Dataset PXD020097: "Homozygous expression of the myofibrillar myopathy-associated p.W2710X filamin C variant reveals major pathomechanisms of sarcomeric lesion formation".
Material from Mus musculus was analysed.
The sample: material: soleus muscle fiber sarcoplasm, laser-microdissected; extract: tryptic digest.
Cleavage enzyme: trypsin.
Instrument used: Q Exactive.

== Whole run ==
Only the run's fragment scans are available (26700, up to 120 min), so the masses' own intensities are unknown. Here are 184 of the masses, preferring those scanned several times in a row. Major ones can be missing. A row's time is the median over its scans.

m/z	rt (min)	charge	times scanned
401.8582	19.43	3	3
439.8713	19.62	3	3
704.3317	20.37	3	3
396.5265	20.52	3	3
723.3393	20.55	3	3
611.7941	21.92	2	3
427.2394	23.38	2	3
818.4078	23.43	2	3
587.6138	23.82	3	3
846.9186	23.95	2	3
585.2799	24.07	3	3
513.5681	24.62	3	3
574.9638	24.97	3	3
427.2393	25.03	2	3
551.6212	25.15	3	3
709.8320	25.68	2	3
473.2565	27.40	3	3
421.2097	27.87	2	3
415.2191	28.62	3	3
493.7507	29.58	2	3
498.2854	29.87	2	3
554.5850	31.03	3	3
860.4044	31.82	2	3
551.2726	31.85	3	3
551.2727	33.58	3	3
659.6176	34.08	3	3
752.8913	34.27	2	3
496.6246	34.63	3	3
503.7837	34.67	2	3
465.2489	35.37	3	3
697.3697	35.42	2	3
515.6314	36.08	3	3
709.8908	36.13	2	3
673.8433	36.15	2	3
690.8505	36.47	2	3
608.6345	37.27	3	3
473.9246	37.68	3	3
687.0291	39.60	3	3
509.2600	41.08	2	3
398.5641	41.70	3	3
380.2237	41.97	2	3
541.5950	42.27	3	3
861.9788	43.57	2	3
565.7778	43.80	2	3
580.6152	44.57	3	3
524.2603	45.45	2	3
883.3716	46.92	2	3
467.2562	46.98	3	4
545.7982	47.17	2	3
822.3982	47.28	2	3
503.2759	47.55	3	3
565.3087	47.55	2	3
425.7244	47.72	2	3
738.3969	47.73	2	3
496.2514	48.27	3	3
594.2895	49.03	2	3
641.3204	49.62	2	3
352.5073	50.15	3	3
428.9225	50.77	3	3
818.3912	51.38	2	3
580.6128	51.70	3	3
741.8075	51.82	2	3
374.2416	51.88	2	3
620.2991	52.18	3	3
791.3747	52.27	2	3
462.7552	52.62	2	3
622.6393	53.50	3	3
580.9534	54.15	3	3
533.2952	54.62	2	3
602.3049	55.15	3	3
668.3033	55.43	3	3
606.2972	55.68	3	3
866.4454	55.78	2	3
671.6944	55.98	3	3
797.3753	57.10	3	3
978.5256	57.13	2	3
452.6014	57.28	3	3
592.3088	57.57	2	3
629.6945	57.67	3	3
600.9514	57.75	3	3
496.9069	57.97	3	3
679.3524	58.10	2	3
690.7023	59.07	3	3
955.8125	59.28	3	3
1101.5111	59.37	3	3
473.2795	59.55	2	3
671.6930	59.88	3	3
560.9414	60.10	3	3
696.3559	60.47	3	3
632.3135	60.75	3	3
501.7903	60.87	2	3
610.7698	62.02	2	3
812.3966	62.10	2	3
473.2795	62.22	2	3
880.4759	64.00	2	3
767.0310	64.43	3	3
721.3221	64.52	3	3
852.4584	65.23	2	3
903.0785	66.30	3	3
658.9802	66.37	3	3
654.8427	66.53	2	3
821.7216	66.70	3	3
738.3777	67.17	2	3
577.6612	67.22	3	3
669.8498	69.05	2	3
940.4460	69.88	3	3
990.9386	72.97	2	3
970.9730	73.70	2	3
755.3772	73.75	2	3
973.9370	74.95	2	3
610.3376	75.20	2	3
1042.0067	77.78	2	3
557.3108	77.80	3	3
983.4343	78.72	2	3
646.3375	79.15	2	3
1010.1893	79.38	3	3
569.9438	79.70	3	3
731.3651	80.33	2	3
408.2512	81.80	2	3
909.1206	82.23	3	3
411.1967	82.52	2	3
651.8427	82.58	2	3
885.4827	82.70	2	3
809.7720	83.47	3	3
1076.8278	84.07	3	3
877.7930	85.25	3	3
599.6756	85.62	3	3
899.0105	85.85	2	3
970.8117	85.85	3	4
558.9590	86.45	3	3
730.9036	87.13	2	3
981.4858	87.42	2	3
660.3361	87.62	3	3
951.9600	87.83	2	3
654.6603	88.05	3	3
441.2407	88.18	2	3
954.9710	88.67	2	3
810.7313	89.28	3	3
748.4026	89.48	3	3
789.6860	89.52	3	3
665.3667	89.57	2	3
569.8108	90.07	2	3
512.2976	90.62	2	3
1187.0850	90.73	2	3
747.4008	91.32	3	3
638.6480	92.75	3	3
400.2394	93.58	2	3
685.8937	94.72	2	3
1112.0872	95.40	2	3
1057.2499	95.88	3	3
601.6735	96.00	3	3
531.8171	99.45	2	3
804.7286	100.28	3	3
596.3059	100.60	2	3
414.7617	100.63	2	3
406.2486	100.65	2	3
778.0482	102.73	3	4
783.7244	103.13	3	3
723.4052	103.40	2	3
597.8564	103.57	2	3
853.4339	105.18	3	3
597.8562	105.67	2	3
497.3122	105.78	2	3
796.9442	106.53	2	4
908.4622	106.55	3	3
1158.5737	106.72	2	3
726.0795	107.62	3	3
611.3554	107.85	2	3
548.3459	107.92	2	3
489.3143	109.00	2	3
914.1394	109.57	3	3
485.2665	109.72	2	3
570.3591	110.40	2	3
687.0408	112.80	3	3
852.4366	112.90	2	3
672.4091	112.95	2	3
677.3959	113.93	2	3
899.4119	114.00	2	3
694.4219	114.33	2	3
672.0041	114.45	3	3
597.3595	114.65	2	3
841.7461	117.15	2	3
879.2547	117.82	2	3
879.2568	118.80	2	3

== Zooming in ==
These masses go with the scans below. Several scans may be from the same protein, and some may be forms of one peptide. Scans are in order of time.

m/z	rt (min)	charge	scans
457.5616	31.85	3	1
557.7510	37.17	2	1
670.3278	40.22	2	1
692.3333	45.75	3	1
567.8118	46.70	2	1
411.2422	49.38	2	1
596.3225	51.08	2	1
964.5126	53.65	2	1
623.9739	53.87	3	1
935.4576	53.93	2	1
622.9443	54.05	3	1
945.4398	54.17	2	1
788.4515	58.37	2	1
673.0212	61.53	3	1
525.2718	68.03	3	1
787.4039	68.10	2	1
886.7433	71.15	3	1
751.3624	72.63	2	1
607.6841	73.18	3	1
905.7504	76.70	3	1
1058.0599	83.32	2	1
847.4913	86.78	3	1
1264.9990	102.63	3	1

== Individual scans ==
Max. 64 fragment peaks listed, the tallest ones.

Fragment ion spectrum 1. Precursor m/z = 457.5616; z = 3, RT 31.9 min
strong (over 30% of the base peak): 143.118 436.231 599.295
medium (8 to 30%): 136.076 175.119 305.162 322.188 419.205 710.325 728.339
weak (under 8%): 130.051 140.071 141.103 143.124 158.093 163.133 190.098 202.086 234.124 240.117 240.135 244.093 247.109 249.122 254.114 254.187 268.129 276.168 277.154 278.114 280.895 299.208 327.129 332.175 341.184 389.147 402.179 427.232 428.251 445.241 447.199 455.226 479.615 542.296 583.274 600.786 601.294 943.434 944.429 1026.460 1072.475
Matched peaks:
175.119 → y1 +R
322.188 → y2 +F
436.231 → y3 +N
599.295 → y4 +Y
728.339 → y5 +E
943.434 → y7 +NT
1072.475 → y8 +E
600.786 → y9++ +K
299.208 → b2 +[Carbamidomethyl]-LK
428.251 → b3 +E
542.296 → b4 +N
158.093 → y1-NH3
305.162 → y2-NH3
419.205 → y3-NH3
710.325 → y5-H2O
141.103 → b2-H2O++
143.118 → a1
244.093 → internal EN
278.114 → internal YN
136.076 → Y immonium
Possible identities:
* [Carbamidomethyl]-LKENTEYNFR [very likely, 90%]
Protein: Titin (Ttn, A2ASS6)

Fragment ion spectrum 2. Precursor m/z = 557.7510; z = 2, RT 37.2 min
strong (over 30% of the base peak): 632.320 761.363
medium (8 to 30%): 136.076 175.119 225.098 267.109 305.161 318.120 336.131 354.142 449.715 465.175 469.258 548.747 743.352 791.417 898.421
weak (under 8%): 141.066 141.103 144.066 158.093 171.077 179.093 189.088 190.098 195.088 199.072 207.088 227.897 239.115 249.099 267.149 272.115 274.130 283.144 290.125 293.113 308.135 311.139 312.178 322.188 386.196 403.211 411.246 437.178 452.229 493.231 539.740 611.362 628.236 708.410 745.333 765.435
Matched peaks:
175.119 → y1 +R
322.188 → y2 +F
469.258 → y3 +F
632.320 → y4 +Y
761.363 → y5 +E
898.421 → y6 +H
449.715 → y6++
493.231 → y7++ +S
354.142 → b3 +ESH
158.093 → y1-NH3
305.161 → y2-NH3
452.229 → y3-NH3
743.352 → y5-H2O
199.072 → b2-H2O
336.131 → b3-H2O
465.175 → b4-H2O
628.236 → b5-H2O
189.088 → a2
548.747 → p-H2O++
207.088 → internal SH-H2O
225.098 → internal SH
239.115 → internal HE-CO
249.099 → internal HE-H2O
267.109 → internal HE
283.144 → internal YF-CO
293.113 → internal EY
311.139 → internal YF
136.076 → Y immonium
Possible identities:
* ESHEYFFR [near certain, 99%]
Protein: Titin (Ttn, A2ASS6)

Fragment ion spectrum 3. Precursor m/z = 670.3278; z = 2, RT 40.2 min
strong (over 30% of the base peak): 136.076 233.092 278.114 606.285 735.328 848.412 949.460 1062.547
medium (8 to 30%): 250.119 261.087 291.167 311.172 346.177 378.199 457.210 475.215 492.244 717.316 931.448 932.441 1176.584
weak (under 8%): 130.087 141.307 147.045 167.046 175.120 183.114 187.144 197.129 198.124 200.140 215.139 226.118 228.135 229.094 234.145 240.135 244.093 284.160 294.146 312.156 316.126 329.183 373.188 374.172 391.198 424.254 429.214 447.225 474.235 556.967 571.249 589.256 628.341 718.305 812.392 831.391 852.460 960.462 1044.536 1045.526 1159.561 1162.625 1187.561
Matched peaks:
234.145 → y2 +SK
291.167 → y3 +G
378.199 → y4 +S
606.285 → y6 +NN
735.328 → y7 +E
949.460 → y9 +TL
1062.547 → y10 +L
1176.584 → y11 +N
278.114 → b2 +YN
391.198 → b3 +L
492.244 → b4 +T
848.412 → b7 +LEN
130.087 → y1-NH3
589.256 → y6-NH3
717.316 → y7-H2O
718.305 → y7-NH3
931.448 → y9-H2O
932.441 → y9-NH3
1044.536 → y10-H2O
1045.526 → y10-NH3
1159.561 → y11-NH3
261.087 → b2-NH3
373.188 → b3-H2O
374.172 → b3-NH3
474.235 → b4-H2O
475.215 → b4-NH3
831.391 → b7-NH3
250.119 → a2
187.144 → internal LT-CO
197.129 → internal LT-H2O
200.140 → internal NL-CO
215.139 → internal LT
228.135 → internal NL
229.094 → internal NN
244.093 → internal EN
311.172 → internal NLT-H2O
316.126 → internal NNS
329.183 → internal NLT
136.076 → Y immonium
Possible identities:
* YNLTLENNSGSK [near certain, 99%]
Protein: Titin (Ttn, A2ASS6)

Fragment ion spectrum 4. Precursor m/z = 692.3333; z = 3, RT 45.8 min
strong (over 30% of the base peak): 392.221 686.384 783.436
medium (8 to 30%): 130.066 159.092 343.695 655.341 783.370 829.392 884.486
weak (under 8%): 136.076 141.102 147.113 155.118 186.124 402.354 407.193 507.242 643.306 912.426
Matched peaks:
147.113 → y1 +K
686.384 → y7
343.695 → y7++
783.436 → y8 +P
392.221 → y8++
884.486 → y9 +T
186.124 → b1 +[Carbamidomethyl]-K
643.306 → b6
829.392 → b7 +W
912.426 → b8-H2O
507.242 → b9-H2O++
159.092 → W immonium
Possible identities:
* [Carbamidomethyl]-KAAADEWTTC[Carbamidomethyl]TPPSGLQGK [long shot, 30%]
Protein: Titin (Ttn, A2ASS6), if the peptide is right

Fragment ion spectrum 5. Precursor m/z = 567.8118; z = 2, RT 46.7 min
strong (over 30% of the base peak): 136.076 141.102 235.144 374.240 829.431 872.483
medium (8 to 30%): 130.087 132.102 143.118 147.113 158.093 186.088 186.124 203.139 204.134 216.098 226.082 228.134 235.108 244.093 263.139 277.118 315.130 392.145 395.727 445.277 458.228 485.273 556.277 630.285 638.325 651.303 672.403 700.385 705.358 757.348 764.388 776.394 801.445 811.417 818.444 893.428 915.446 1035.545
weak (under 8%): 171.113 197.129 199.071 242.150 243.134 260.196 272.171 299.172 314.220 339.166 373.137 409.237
Matched peaks:
147.113 → y1 +K
204.134 → y2 +G
374.240 → y4 +GI
445.277 → y5 +A
672.403 → y7 +NI
801.445 → y8 +E
872.483 → y9 +A
1035.545 → y10 +Y
263.139 → b2 +VY
130.087 → y1-NH3
186.124 → y2-H2O
235.144 → a2
143.118 → internal GI-CO
171.113 → internal GI
216.098 → internal EN-CO
226.082 → internal EN-H2O
228.134 → internal NI
235.108 → internal YA
242.150 → internal IAG
244.093 → internal EN
299.172 → internal NIA
315.130 → internal AEN
136.076 → Y immonium
Possible identities:
* VYAENIAGIGK [near certain, 99%]
Protein: Titin (Ttn, A2ASS6)

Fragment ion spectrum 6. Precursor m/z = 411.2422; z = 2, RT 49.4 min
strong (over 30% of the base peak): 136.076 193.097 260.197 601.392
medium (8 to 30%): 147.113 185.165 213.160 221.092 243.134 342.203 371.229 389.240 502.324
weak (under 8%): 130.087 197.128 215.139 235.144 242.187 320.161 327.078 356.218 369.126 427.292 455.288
Matched peaks:
147.113 → y1 +K
260.197 → y2 +L
389.240 → y3 +E
502.324 → y4 +I
601.392 → y5 +V
221.092 → b2 +GY
320.161 → b3 +V
130.087 → y1-NH3
242.187 → y2-H2O
371.229 → y3-H2O
193.097 → a2
185.165 → internal VI-CO
213.160 → internal VI
215.139 → internal IE-CO
243.134 → internal IE
342.203 → internal VIE
356.218 → internal IEL
455.288 → internal VIEL
136.076 → Y immonium
Possible identities:
* GYVIELK [near certain, 99%]
Protein: Titin (Ttn, A2ASS6)

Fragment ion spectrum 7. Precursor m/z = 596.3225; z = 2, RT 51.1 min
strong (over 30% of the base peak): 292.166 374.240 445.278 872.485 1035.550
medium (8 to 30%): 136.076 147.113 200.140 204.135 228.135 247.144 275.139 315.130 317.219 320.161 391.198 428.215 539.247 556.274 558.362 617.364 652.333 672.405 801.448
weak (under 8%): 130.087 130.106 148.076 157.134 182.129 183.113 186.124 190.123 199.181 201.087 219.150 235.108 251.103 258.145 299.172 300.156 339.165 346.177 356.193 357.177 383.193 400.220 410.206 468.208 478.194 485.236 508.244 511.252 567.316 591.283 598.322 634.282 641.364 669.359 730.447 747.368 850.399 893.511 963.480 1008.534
Compared with scan 5, this peptide measures about 57.02 Da heavier. Recurring here: scan 5's y1, y2, y4, y5, y7, y8, y9 and y10. Moved by the same mass: that scan's b2 to 320.161.
Matched peaks:
147.113 → y1 +K
204.135 → y2 +G
317.219 → y3 +I
374.240 → y4 +G
445.278 → y5 +A
558.362 → y6 +I
672.405 → y7 +N
801.448 → y8 +E
872.485 → y9 +A
1035.550 → y10 +Y
320.161 → b2 +[Carbamidomethyl]-VY
391.198 → b3 +A
634.282 → b5 +EN
747.368 → b6 +I
130.087 → y1-NH3
186.124 → y2-H2O
292.166 → a2
200.140 → internal NI-CO
201.087 → internal AE
228.135 → internal NI
235.108 → internal YA
299.172 → internal NIA
315.130 → internal AEN
339.165 → internal ENI-H2O
356.193 → internal NIAG
357.177 → internal ENI
428.215 → internal AENI
478.194 → internal YAEN
136.076 → Y immonium
Possible identities:
* [Carbamidomethyl]-VYAENIAGIGK [very likely, 85%]
Protein: Titin (Ttn, A2ASS6)

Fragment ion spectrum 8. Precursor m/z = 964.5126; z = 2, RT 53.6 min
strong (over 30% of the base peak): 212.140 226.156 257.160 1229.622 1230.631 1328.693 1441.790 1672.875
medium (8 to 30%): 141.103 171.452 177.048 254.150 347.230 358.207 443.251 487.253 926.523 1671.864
Matched peaks:
347.230 → y3 +TVK
926.523 → y8
1229.622 → y11 +STD
1328.693 → y12 +V
1441.790 → y13 +I
1671.864 → y15 +TE
257.160 → b2 +[Carbamidomethyl]-AK
358.207 → b3 +T
487.253 → b4 +E
443.251 → internal TEIV
1230.631 → y11 M+1
Possible identities:
* [Carbamidomethyl]-AKTEIVSTDYTTTLTVK [long shot, 25%]
* AK[Carbamidomethyl]TEIVSTDYTTTLTVK [long shot, 10%]
The site of the modification is ambiguous.
Protein: Titin (Ttn, A2ASS6), if the peptide is right

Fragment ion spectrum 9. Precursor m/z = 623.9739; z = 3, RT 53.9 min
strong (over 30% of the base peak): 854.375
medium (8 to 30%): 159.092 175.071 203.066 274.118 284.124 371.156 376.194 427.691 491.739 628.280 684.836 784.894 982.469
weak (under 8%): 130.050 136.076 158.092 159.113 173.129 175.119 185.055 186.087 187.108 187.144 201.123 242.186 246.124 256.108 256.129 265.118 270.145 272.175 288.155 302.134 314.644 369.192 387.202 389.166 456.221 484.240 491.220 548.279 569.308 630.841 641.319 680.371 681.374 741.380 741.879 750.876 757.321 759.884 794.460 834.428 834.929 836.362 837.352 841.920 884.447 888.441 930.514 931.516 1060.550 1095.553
Matched peaks:
175.119 → y1 +R
376.194 → y4 +GGS
491.220 → y5 +D
628.280 → y6 +H
314.644 → y6++
757.321 → y7 +E
854.375 → y8 +P
427.691 → y8++
982.469 → y9 +K
491.739 → y9++
1095.553 → y10 +L
548.279 → y10++
641.319 → y11++ +W
684.836 → y12++ +S
741.380 → y13++ +L
784.894 → y14++ +S
834.428 → y15++ +V
203.066 → b2 +DS
302.134 → b3 +V
389.166 → b4 +S
888.441 → b8
158.092 → y1-NH3
836.362 → y8-H2O
837.352 → y8-NH3
185.055 → b2-H2O
284.124 → b3-H2O
371.156 → b4-H2O
484.240 → b5-H2O
175.071 → a2
159.113 → internal SV-CO
173.129 → internal SL-CO
187.108 → internal SV
201.123 → internal SL
242.186 → internal LK
246.124 → internal SW-CO
256.108 → internal SW-H2O
270.145 → internal SLS-H2O
274.118 → internal SW
288.155 → internal SLS
369.192 → internal LSW-H2O
387.202 → internal LSW
159.092 → W immonium
741.879 → y13++ M+1
834.929 → y15++ M+1
Possible identities:
* DSVSLSWLKPEHDGGSR [near certain, 99%]
Protein: Titin (Ttn, A2ASS6)

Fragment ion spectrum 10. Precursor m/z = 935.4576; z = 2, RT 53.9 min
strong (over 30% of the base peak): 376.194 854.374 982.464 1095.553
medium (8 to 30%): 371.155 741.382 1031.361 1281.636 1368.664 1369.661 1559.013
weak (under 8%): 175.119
Same neutral mass as scan 9, in a different charge state and at about the same time. Recurring here: that scan's y1, y4, y8, y9, y10 and y13++.
Matched peaks:
175.119 → y1 +R
376.194 → y4 +GGS
854.374 → y8
982.464 → y9 +K
1095.553 → y10 +L
1281.636 → y11 +W
1368.664 → y12 +S
741.382 → y13++ +L
371.155 → b4-H2O
1369.661 → y12 M+1
Possible identities:
* DSVSLSWLKPEHDGGSR [near certain, 99%]
Protein: Titin (Ttn, A2ASS6)

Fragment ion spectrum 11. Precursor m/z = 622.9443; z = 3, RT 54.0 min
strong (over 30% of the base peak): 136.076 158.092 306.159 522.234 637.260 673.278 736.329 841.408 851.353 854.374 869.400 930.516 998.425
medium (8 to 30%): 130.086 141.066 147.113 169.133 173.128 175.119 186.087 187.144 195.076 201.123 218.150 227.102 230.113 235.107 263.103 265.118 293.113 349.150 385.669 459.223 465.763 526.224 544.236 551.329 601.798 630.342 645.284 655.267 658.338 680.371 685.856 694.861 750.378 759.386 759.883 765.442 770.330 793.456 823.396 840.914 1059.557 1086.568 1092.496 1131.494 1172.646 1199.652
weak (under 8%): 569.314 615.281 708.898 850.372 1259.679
Matched peaks:
175.119 → y1 +R
306.159 → y2 +M
522.234 → y4 +SE
637.260 → y5 +D
736.329 → y6 +V
851.353 → y7 +D
998.425 → y8 +F
544.236 → b4
673.278 → b5 +E
770.330 → b6 +P
385.669 → b6++
869.400 → b7 +V
1131.494 → b9 +FD
158.092 → y1-NH3
526.224 → b4-H2O
655.267 → b5-H2O
645.284 → a5
841.408 → a7
227.102 → internal EP
235.107 → internal FD-CO
263.103 → internal FD
459.223 → internal PVFD
Possible identities:
* EREEEPVFDVDSEMR [near certain, 99%]
Protein: Titin (Ttn, A2ASS6)
Probably mixed in: NAYEESLEHLETFKR, charge 3, m/z 622.64; its peaks: b2 186.087, b3 349.150, y4 551.329, y5 680.371, y6 793.456, y7 930.516, y8 1059.557, y9 1172.646, y10 1259.679

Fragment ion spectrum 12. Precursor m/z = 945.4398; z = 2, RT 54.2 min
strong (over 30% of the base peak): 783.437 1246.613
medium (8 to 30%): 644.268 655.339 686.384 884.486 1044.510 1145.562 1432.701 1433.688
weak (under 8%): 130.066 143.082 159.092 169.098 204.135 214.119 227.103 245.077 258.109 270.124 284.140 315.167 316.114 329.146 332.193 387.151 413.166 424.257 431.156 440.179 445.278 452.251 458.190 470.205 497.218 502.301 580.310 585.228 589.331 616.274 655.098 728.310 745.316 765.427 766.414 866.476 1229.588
Matched peaks:
204.135 → y2 +GK
332.193 → y3 +Q
445.278 → y4 +L
502.301 → y5 +G
589.331 → y6 +S
686.384 → y7 +P
783.437 → y8 +P
884.486 → y9 +T
1044.510 → y10 +C[Carbamidomethyl]
1145.562 → y11 +T
1246.613 → y12 +T
1432.701 → y13 +W
143.082 → b2 +AA
214.119 → b3 +A
329.146 → b4 +D
458.190 → b5 +E
644.268 → b6 +W
745.316 → b7 +T
315.167 → y3-NH3
765.427 → y8-H2O
766.414 → y8-NH3
866.476 → y9-H2O
1229.588 → y12-NH3
440.179 → b5-H2O
616.274 → a6
245.077 → internal DE
258.109 → internal AAD
316.114 → internal ADE
387.151 → internal AADE
431.156 → internal DEW
452.251 → internal PPSGL
580.310 → internal PPSGLQ
159.092 → W immonium
Possible identities:
* AAADEWTTC[Carbamidomethyl]TPPSGLQGK [near certain, 99%]
Protein: Titin (Ttn, A2ASS6)

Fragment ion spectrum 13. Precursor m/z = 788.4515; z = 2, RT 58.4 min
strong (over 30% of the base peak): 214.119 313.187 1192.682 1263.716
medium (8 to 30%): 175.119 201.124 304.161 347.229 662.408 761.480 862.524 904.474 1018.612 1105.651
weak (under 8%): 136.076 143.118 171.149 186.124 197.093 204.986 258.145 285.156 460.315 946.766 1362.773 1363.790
Matched peaks:
347.229 → y3 +SIK
460.315 → y4 +L
662.408 → y6 +TT
761.480 → y7 +V
862.524 → y8 +T
1018.612 → y9 +K[Formyl]
1105.651 → y10 +S
1192.682 → y11 +S
1263.716 → y12 +A
1362.773 → y13 +V
214.119 → b2 +VN
313.187 → b3 +V
197.093 → b2-NH3
186.124 → a2
201.124 → internal TV
258.145 → internal K[Formyl]T
285.156 → internal NVA
Possible identities:
* VNVASSK[Formyl]TVTTLSIK [very likely, 90%]
Protein: Titin (Ttn, A2ASS6)

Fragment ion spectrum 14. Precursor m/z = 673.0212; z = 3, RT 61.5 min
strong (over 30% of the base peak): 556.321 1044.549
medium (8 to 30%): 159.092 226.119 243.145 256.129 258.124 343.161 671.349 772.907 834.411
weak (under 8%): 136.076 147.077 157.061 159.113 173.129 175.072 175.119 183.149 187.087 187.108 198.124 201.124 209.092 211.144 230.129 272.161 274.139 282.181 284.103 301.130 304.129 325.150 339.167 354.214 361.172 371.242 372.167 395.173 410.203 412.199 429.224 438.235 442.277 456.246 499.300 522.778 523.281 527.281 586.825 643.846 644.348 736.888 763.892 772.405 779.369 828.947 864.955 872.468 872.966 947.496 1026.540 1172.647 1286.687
Matched peaks:
175.119 → y1 +R
371.242 → y3 +PV
442.277 → y4 +A
499.300 → y5 +G
556.321 → y6 +G
671.349 → y7 +D
834.411 → y8 +Y
947.496 → y9 +I
1044.549 → y10 +P
522.778 → y10++
1172.647 → y11 +K
586.825 → y11++
1286.687 → y12 +N
643.846 → y12++
736.888 → y13++ +W
772.405 → y14++ +A
828.947 → y15++ +L
872.468 → y16++ +S
175.072 → b2 +SS
274.139 → b3 +V
361.172 → b4 +S
354.214 → y3-NH3
1026.540 → y10-H2O
763.892 → y14-NH3++
157.061 → b2-H2O
256.129 → b3-H2O
343.161 → b4-H2O
456.246 → b5-H2O
527.281 → b6-H2O
147.077 → a2
159.113 → internal SV-CO
173.129 → internal SL-CO
183.149 → internal PI-CO
187.108 → internal SV
201.124 → internal SL
211.144 → internal PI
226.119 → internal GAP
230.129 → internal AW-CO
243.145 → internal NK
258.124 → internal AW
272.161 → internal SLA
301.130 → internal WN
372.167 → internal AWN
429.224 → internal WNK
136.076 → Y immonium
159.092 → W immonium
523.281 → y10++ M+1
644.348 → y12++ M+1
772.907 → y14++ M+1
872.966 → y16++ M+1
Possible identities:
* SSVSLAWNKPIYDGGAPVR [near certain, 99%]
Protein: Titin (Ttn, A2ASS6)

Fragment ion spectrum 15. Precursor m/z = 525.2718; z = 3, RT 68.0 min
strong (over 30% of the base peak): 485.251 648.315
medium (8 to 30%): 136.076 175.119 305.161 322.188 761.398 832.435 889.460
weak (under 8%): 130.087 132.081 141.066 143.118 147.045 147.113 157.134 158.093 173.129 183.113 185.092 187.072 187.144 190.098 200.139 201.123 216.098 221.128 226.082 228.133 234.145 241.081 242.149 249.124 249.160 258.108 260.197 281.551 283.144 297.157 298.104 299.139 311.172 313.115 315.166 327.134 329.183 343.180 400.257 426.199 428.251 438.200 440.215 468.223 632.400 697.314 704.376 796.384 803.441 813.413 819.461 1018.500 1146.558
Matched peaks:
175.119 → y1 +R
322.188 → y2 +F
485.251 → y3 +Y
648.315 → y4 +Y
761.398 → y5 +I
832.435 → y6 +A
889.460 → y7 +G
1018.500 → y8 +E
1146.558 → y9 +Q
201.123 → b2 +VT
315.166 → b3 +N
428.251 → b4 +L
813.413 → b8
158.093 → y1-NH3
305.161 → y2-NH3
468.223 → y3-NH3
183.113 → b2-H2O
297.157 → b3-H2O
796.384 → b8-NH3
173.129 → a2
400.257 → a4
187.072 → internal EG
200.139 → internal NL-CO
216.098 → internal TN
228.133 → internal NL
242.149 → internal LQ
258.108 → internal QE
299.139 → internal YY-CO
311.172 → internal TNL-H2O
327.134 → internal YY
329.183 → internal TNL
440.215 → internal IYY
136.076 → Y immonium
Possible identities:
* VTNLQEGAIYYFR [near certain, 99%]
Protein: Titin (Ttn, A2ASS6)

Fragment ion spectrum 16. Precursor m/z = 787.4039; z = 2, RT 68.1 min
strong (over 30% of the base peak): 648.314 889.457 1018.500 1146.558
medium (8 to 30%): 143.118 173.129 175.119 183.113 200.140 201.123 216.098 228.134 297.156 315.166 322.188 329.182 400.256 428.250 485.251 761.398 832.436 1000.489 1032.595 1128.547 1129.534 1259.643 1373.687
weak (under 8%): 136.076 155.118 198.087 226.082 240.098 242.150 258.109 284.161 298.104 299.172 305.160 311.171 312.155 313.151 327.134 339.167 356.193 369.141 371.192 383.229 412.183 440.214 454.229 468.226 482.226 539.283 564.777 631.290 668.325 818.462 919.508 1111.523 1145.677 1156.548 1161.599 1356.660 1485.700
The same neutral mass as scan 15, in a different charge state and at about the same time. Shared peaks include scan 15's y2, y3, y4, y5, y6, y7, y8 and y9.
Matched peaks:
175.119 → y1 +R
322.188 → y2 +F
485.251 → y3 +Y
648.314 → y4 +Y
761.398 → y5 +I
832.436 → y6 +A
889.457 → y7 +G
1018.500 → y8 +E
1146.558 → y9 +Q
1259.643 → y10 +L
1373.687 → y11 +N
201.123 → b2 +VT
315.166 → b3 +N
428.250 → b4 +L
305.160 → y2-NH3
468.226 → y3-NH3
631.290 → y4-NH3
1000.489 → y8-H2O
1128.547 → y9-H2O
1129.534 → y9-NH3
564.777 → y9-H2O++
1356.660 → y11-NH3
183.113 → b2-H2O
297.156 → b3-H2O
539.283 → b5-NH3
668.325 → b6-NH3
173.129 → a2
400.256 → a4
198.087 → internal TN-H2O
200.140 → internal NL-CO
216.098 → internal TN
228.134 → internal NL
240.098 → internal QE-H2O
242.150 → internal LQ
258.109 → internal QE
311.171 → internal TNL-H2O
327.134 → internal YY
329.182 → internal TNL
356.193 → internal NLQ
371.192 → internal LQE
136.076 → Y immonium
Possible identities:
* VTNLQEGAIYYFR [near certain, 99%]
Protein: Titin (Ttn, A2ASS6)
Probably mixed in: VDQSILTGESVSVIK, charge 2, m/z 787.93; its peaks: y8 818.462, y9 919.508, y10 1032.595, y11 1145.677

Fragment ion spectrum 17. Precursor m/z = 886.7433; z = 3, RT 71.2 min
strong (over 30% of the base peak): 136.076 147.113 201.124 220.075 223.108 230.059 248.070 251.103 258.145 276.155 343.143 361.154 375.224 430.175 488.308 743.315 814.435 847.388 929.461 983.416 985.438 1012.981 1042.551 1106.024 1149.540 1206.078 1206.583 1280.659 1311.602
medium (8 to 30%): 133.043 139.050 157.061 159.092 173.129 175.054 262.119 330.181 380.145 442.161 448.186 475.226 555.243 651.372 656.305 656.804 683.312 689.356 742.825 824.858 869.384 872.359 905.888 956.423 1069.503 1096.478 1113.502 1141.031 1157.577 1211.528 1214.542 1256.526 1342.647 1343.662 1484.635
Matched peaks:
147.113 → y1 +K
276.155 → y2 +E
375.224 → y3 +V
488.308 → y4 +I
651.372 → y5 +Y
814.435 → y6 +Y
929.461 → y7 +D
1042.551 → y8 +I
1157.577 → y9 +D
1342.647 → y12 +GGA
1012.981 → y18++
1106.024 → y19++ +W
1149.540 → y20++ +S
1206.078 → y21++ +L
248.070 → b2 +C[Carbamidomethyl]S
361.154 → b3 +L
448.186 → b4 +S
847.388 → b7 +WGR
258.145 → y2-H2O
1141.031 → y20-NH3++
230.059 → b2-H2O
343.143 → b3-H2O
430.175 → b4-H2O
1484.635 → b14-NH3
133.043 → a1
220.075 → a2
173.129 → internal SL-CO
201.124 → internal SL
442.161 → internal DYY
555.243 → internal IDYY
136.076 → Y immonium
159.092 → W immonium
1206.583 → y21++ M+1
Possible identities:
* C[Carbamidomethyl]SLSWGRPQEDGGADIDYYIVEK [near certain, 99%]
Protein: Titin (Ttn, A2ASS6)

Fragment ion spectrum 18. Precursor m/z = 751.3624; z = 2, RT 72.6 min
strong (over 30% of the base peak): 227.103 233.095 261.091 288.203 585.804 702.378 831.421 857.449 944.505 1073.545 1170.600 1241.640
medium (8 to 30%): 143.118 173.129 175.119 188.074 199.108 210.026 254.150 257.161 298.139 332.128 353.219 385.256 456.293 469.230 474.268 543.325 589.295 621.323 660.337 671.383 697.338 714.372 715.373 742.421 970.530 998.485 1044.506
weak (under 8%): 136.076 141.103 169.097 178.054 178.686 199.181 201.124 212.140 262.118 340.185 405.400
Matched peaks:
175.119 → y1 +R
288.203 → y2 +L
474.268 → y4 +AD
589.295 → y5 +D
702.378 → y6 +L
831.421 → y7 +E
944.505 → y8 +I
1073.545 → y9 +E
1170.600 → y10 +P
585.804 → y10++
1241.640 → y11 +A
621.323 → y11++
261.091 → b2 +ME
332.128 → b3 +A
233.095 → a2
141.103 → internal AP-CO
169.097 → internal AP
199.108 → internal PE-CO
227.103 → internal PE
298.139 → internal EAP
340.185 → internal PEI
469.230 → internal PEIE
697.338 → internal PEIELD
Possible identities:
* MEAPEIELDADLR [near certain, 99%]
Protein: Titin (Ttn, A2ASS6)

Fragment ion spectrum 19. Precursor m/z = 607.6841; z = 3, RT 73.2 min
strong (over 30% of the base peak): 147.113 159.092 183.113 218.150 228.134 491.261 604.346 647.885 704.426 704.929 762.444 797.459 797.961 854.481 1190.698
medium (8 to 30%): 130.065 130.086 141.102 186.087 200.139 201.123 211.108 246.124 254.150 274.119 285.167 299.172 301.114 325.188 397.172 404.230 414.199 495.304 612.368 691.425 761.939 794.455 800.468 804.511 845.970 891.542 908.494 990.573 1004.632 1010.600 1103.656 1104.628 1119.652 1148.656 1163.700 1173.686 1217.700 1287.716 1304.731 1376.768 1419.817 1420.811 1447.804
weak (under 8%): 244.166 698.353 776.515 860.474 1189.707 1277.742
Matched peaks:
147.113 → y1 +K
218.150 → y2 +A
404.230 → y3 +W
491.261 → y4 +S
604.346 → y5 +I
800.468 → y7 +PV
1010.600 → y9 +PL
612.368 → y11++ +GR
647.885 → y12++ +A
704.426 → y13++ +I
761.939 → y14++ +D
797.459 → y15++ +A
854.481 → y16++ +N
228.134 → b2 +IN
299.172 → b3 +A
414.199 → b4 +D
908.494 → b9
1217.700 → b12 +LPV
130.086 → y1-NH3
201.123 → y2-NH3
1277.742 → y12-NH3
845.970 → y16-NH3++
211.108 → b2-NH3
397.172 → b4-NH3
200.139 → a2
1189.707 → a12
186.087 → internal NA
246.124 → internal SW-CO
274.119 → internal SW
285.167 → internal AGR
301.114 → internal NAD
159.092 → W immonium
704.929 → y13++ M+1
762.444 → y14++ M+1
797.961 → y15++ M+1
Possible identities:
* INADIAGRPLPVISWAK [near certain, 99%]
Protein: Titin (Ttn, A2ASS6)

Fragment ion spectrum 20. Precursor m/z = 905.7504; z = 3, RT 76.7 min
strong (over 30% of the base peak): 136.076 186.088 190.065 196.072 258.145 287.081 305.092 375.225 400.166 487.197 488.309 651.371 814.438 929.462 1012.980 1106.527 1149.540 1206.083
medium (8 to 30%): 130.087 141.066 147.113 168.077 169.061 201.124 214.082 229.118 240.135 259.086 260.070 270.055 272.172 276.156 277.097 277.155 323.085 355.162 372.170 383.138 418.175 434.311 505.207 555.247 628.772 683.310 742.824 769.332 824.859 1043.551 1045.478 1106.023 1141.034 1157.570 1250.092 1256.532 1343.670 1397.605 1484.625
Against scan 17, this peptide measures about 57.02 Da heavier. Shared peaks include that scan's y5, y6, y7, y9, y18++, y19++, y20++ and y21++. Shifted by that mass: that scan's b2 to 305.092, b3 to 418.175, b4 to 505.207.
Matched peaks:
147.113 → y1 +K
276.156 → y2 +E
375.225 → y3 +V
488.309 → y4 +I
651.371 → y5 +Y
814.438 → y6 +Y
929.462 → y7 +D
1157.570 → y9 +DI
1012.980 → y18++
1106.023 → y19++ +W
1149.540 → y20++ +S
1206.083 → y21++ +L
305.092 → b2 +[Carbamidomethyl]-C[Carbamidomethyl]S
418.175 → b3 +L
505.207 → b4 +S
130.087 → y1-NH3
258.145 → y2-H2O
1141.034 → y20-NH3++
287.081 → b2-H2O
400.166 → b3-H2O
487.197 → b4-H2O
190.065 → a1
277.097 → a2
186.088 → internal GGA
201.124 → internal SL
229.118 → internal DI
277.155 → internal YI
355.162 → internal PQE
555.247 → internal IDYY
136.076 → Y immonium
Possible identities:
* [Carbamidomethyl]-C[Carbamidomethyl]SLSWGRPQEDGGADIDYYIVEK [likely, 75%]
Protein: Titin (Ttn, A2ASS6), if the peptide is right

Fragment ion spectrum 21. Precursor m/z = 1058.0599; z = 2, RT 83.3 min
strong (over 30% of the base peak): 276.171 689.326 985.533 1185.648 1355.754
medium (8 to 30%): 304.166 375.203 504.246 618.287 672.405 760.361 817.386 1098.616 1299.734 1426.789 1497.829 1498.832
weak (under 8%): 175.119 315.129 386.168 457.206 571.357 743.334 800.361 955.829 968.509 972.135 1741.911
Matched peaks:
175.119 → y1 +R
571.357 → y5
672.405 → y6 +T
985.533 → y9 +PSE
1098.616 → y10 +L
1185.648 → y11 +S
1355.754 → y13 +GL
1426.789 → y14 +A
1497.829 → y15 +A
304.166 → b2 +[Carbamidomethyl]-VF
375.203 → b3 +A
504.246 → b4 +E
618.287 → b5 +N
689.326 → b6 +A
760.361 → b7 +A
817.386 → b8 +G
968.509 → y9-NH3
743.334 → b7-NH3
800.361 → b8-NH3
276.171 → a2
315.129 → internal AEN
386.168 → internal AENA
1498.832 → y15 M+1
Possible identities:
* [Carbamidomethyl]-VFAENAAGLSLPSETSPLVR [likely, 75%]
Protein: Titin (Ttn, A2ASS6), if the peptide is right

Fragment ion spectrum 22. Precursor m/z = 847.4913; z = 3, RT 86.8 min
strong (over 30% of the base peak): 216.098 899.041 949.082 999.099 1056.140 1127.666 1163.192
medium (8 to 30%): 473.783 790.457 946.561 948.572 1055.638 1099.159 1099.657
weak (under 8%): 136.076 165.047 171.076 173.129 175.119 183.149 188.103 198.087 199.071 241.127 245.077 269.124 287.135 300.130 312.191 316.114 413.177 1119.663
Matched peaks:
175.119 → y1 +R
790.457 → y8
946.561 → y9 +R
473.783 → y9++
899.041 → y17++
948.572 → y18++ +V
999.099 → y19++ +T
1055.638 → y20++ +I
1099.159 → y21++ +S
1127.666 → y22++ +G
1163.192 → y23++ +A
216.098 → b2 +NT
287.135 → b3 +A
198.087 → b2-H2O
199.071 → b2-NH3
269.124 → b3-H2O
413.177 → b5-H2O
188.103 → a2
312.191 → internal PIT
1056.140 → y20++ M+1
1099.657 → y21++ M+1
Possible identities:
* NTAGSITVPITVIVLDRPGPPGPIR [very likely, 90%]
Protein: Titin (Ttn, A2ASS6)

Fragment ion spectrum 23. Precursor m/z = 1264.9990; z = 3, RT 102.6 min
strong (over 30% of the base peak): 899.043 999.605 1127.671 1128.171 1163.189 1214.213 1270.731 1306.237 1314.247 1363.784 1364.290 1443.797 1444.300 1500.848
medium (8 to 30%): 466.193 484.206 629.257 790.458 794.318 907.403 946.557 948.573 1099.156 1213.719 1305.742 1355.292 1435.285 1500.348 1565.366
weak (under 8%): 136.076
Relative to scan 22, the neutral mass is about 1252.52 Da heavier. The peaks in common include that scan's y8, y9, y17++, y18++, y21++, y22++ and y23++.
Matched peaks:
790.458 → y8
946.557 → y9 +R
899.043 → y17++
948.573 → y18++ +V
1099.156 → y21++ +SIT
1127.671 → y22++ +G
1163.189 → y23++ +A
1213.719 → y24++ +T
1270.731 → y25++ +N
1314.247 → y26++ +S
1363.784 → y27++ +V
1443.797 → y28++ +C[Carbamidomethyl]
1500.348 → y29++ +L
794.318 → b7
907.403 → b8 +L
1305.742 → y26-NH3++
1435.285 → y28-NH3++
484.206 → b5-H2O
136.076 → Y immonium
1128.171 → y22++ M+1
1214.213 → y24++ M+1
1306.237 → y26-NH3++ M+1
1364.290 → y27++ M+1
1444.300 → y28++ M+1
Possible identities:
* EDVGTYELC[Carbamidomethyl]VSNTAGSITVPITVIVLDRPGPPGPIR [very likely, 90%]
Protein: Titin (Ttn, A2ASS6)

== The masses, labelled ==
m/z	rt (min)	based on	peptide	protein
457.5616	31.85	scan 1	[Carbamidomethyl]-LKENTEYNFR	Ttn
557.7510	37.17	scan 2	ESHEYFFR	Ttn
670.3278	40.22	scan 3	YNLTLENNSGSK	Ttn
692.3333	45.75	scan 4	[Carbamidomethyl]-KAAADEWTTC[Carbamidomethyl]TPPSGLQGK (only a guess)	Ttn, if the peptide is right
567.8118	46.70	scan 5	VYAENIAGIGK	Ttn
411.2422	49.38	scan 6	GYVIELK	Ttn
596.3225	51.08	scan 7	[Carbamidomethyl]-VYAENIAGIGK	Ttn
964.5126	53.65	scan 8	[Carbamidomethyl]-AKTEIVSTDYTTTLTVK (only a guess)	Ttn, if the peptide is right
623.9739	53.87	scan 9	DSVSLSWLKPEHDGGSR	Ttn
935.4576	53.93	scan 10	DSVSLSWLKPEHDGGSR	Ttn
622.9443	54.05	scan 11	EREEEPVFDVDSEMR	Ttn
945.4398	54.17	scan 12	AAADEWTTC[Carbamidomethyl]TPPSGLQGK	Ttn
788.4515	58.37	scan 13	VNVASSK[Formyl]TVTTLSIK	Ttn
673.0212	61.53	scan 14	SSVSLAWNKPIYDGGAPVR	Ttn
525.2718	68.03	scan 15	VTNLQEGAIYYFR	Ttn
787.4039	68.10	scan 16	VTNLQEGAIYYFR	Ttn
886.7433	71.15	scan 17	C[Carbamidomethyl]SLSWGRPQEDGGADIDYYIVEK	Ttn
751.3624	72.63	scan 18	MEAPEIELDADLR	Ttn
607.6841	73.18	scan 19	INADIAGRPLPVISWAK	Ttn
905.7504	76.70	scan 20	[Carbamidomethyl]-C[Carbamidomethyl]SLSWGRPQEDGGADIDYYIVEK (uncertain)	Ttn, if the peptide is right
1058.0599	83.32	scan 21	[Carbamidomethyl]-VFAENAAGLSLPSETSPLVR (uncertain)	Ttn, if the peptide is right
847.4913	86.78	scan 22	NTAGSITVPITVIVLDRPGPPGPIR	Ttn
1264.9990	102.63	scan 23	EDVGTYELC[Carbamidomethyl]VSNTAGSITVPITVIVLDRPGPPGPIR	Ttn

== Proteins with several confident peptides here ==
- Scans 1, 2, 3, 5, 6, 7, 9, 10, 11, 12, 13, 14, 15, 16, 17, 18, 19, 22 and 23: 16 peptides of Titin (Ttn, A2ASS6). These scans cover residues 26806-26831, 26833-26850, 26857-26866, 26891-26903, 26965-26976, 27230-27244, 27249-27284, 27450-27460, 27598-27614, 27689-27711, 27968-27982, 28127-28139, 28178-28194 and 28228-28235 of its 35213 residues. Scans 4, 8, 20 and 21 may belong here too.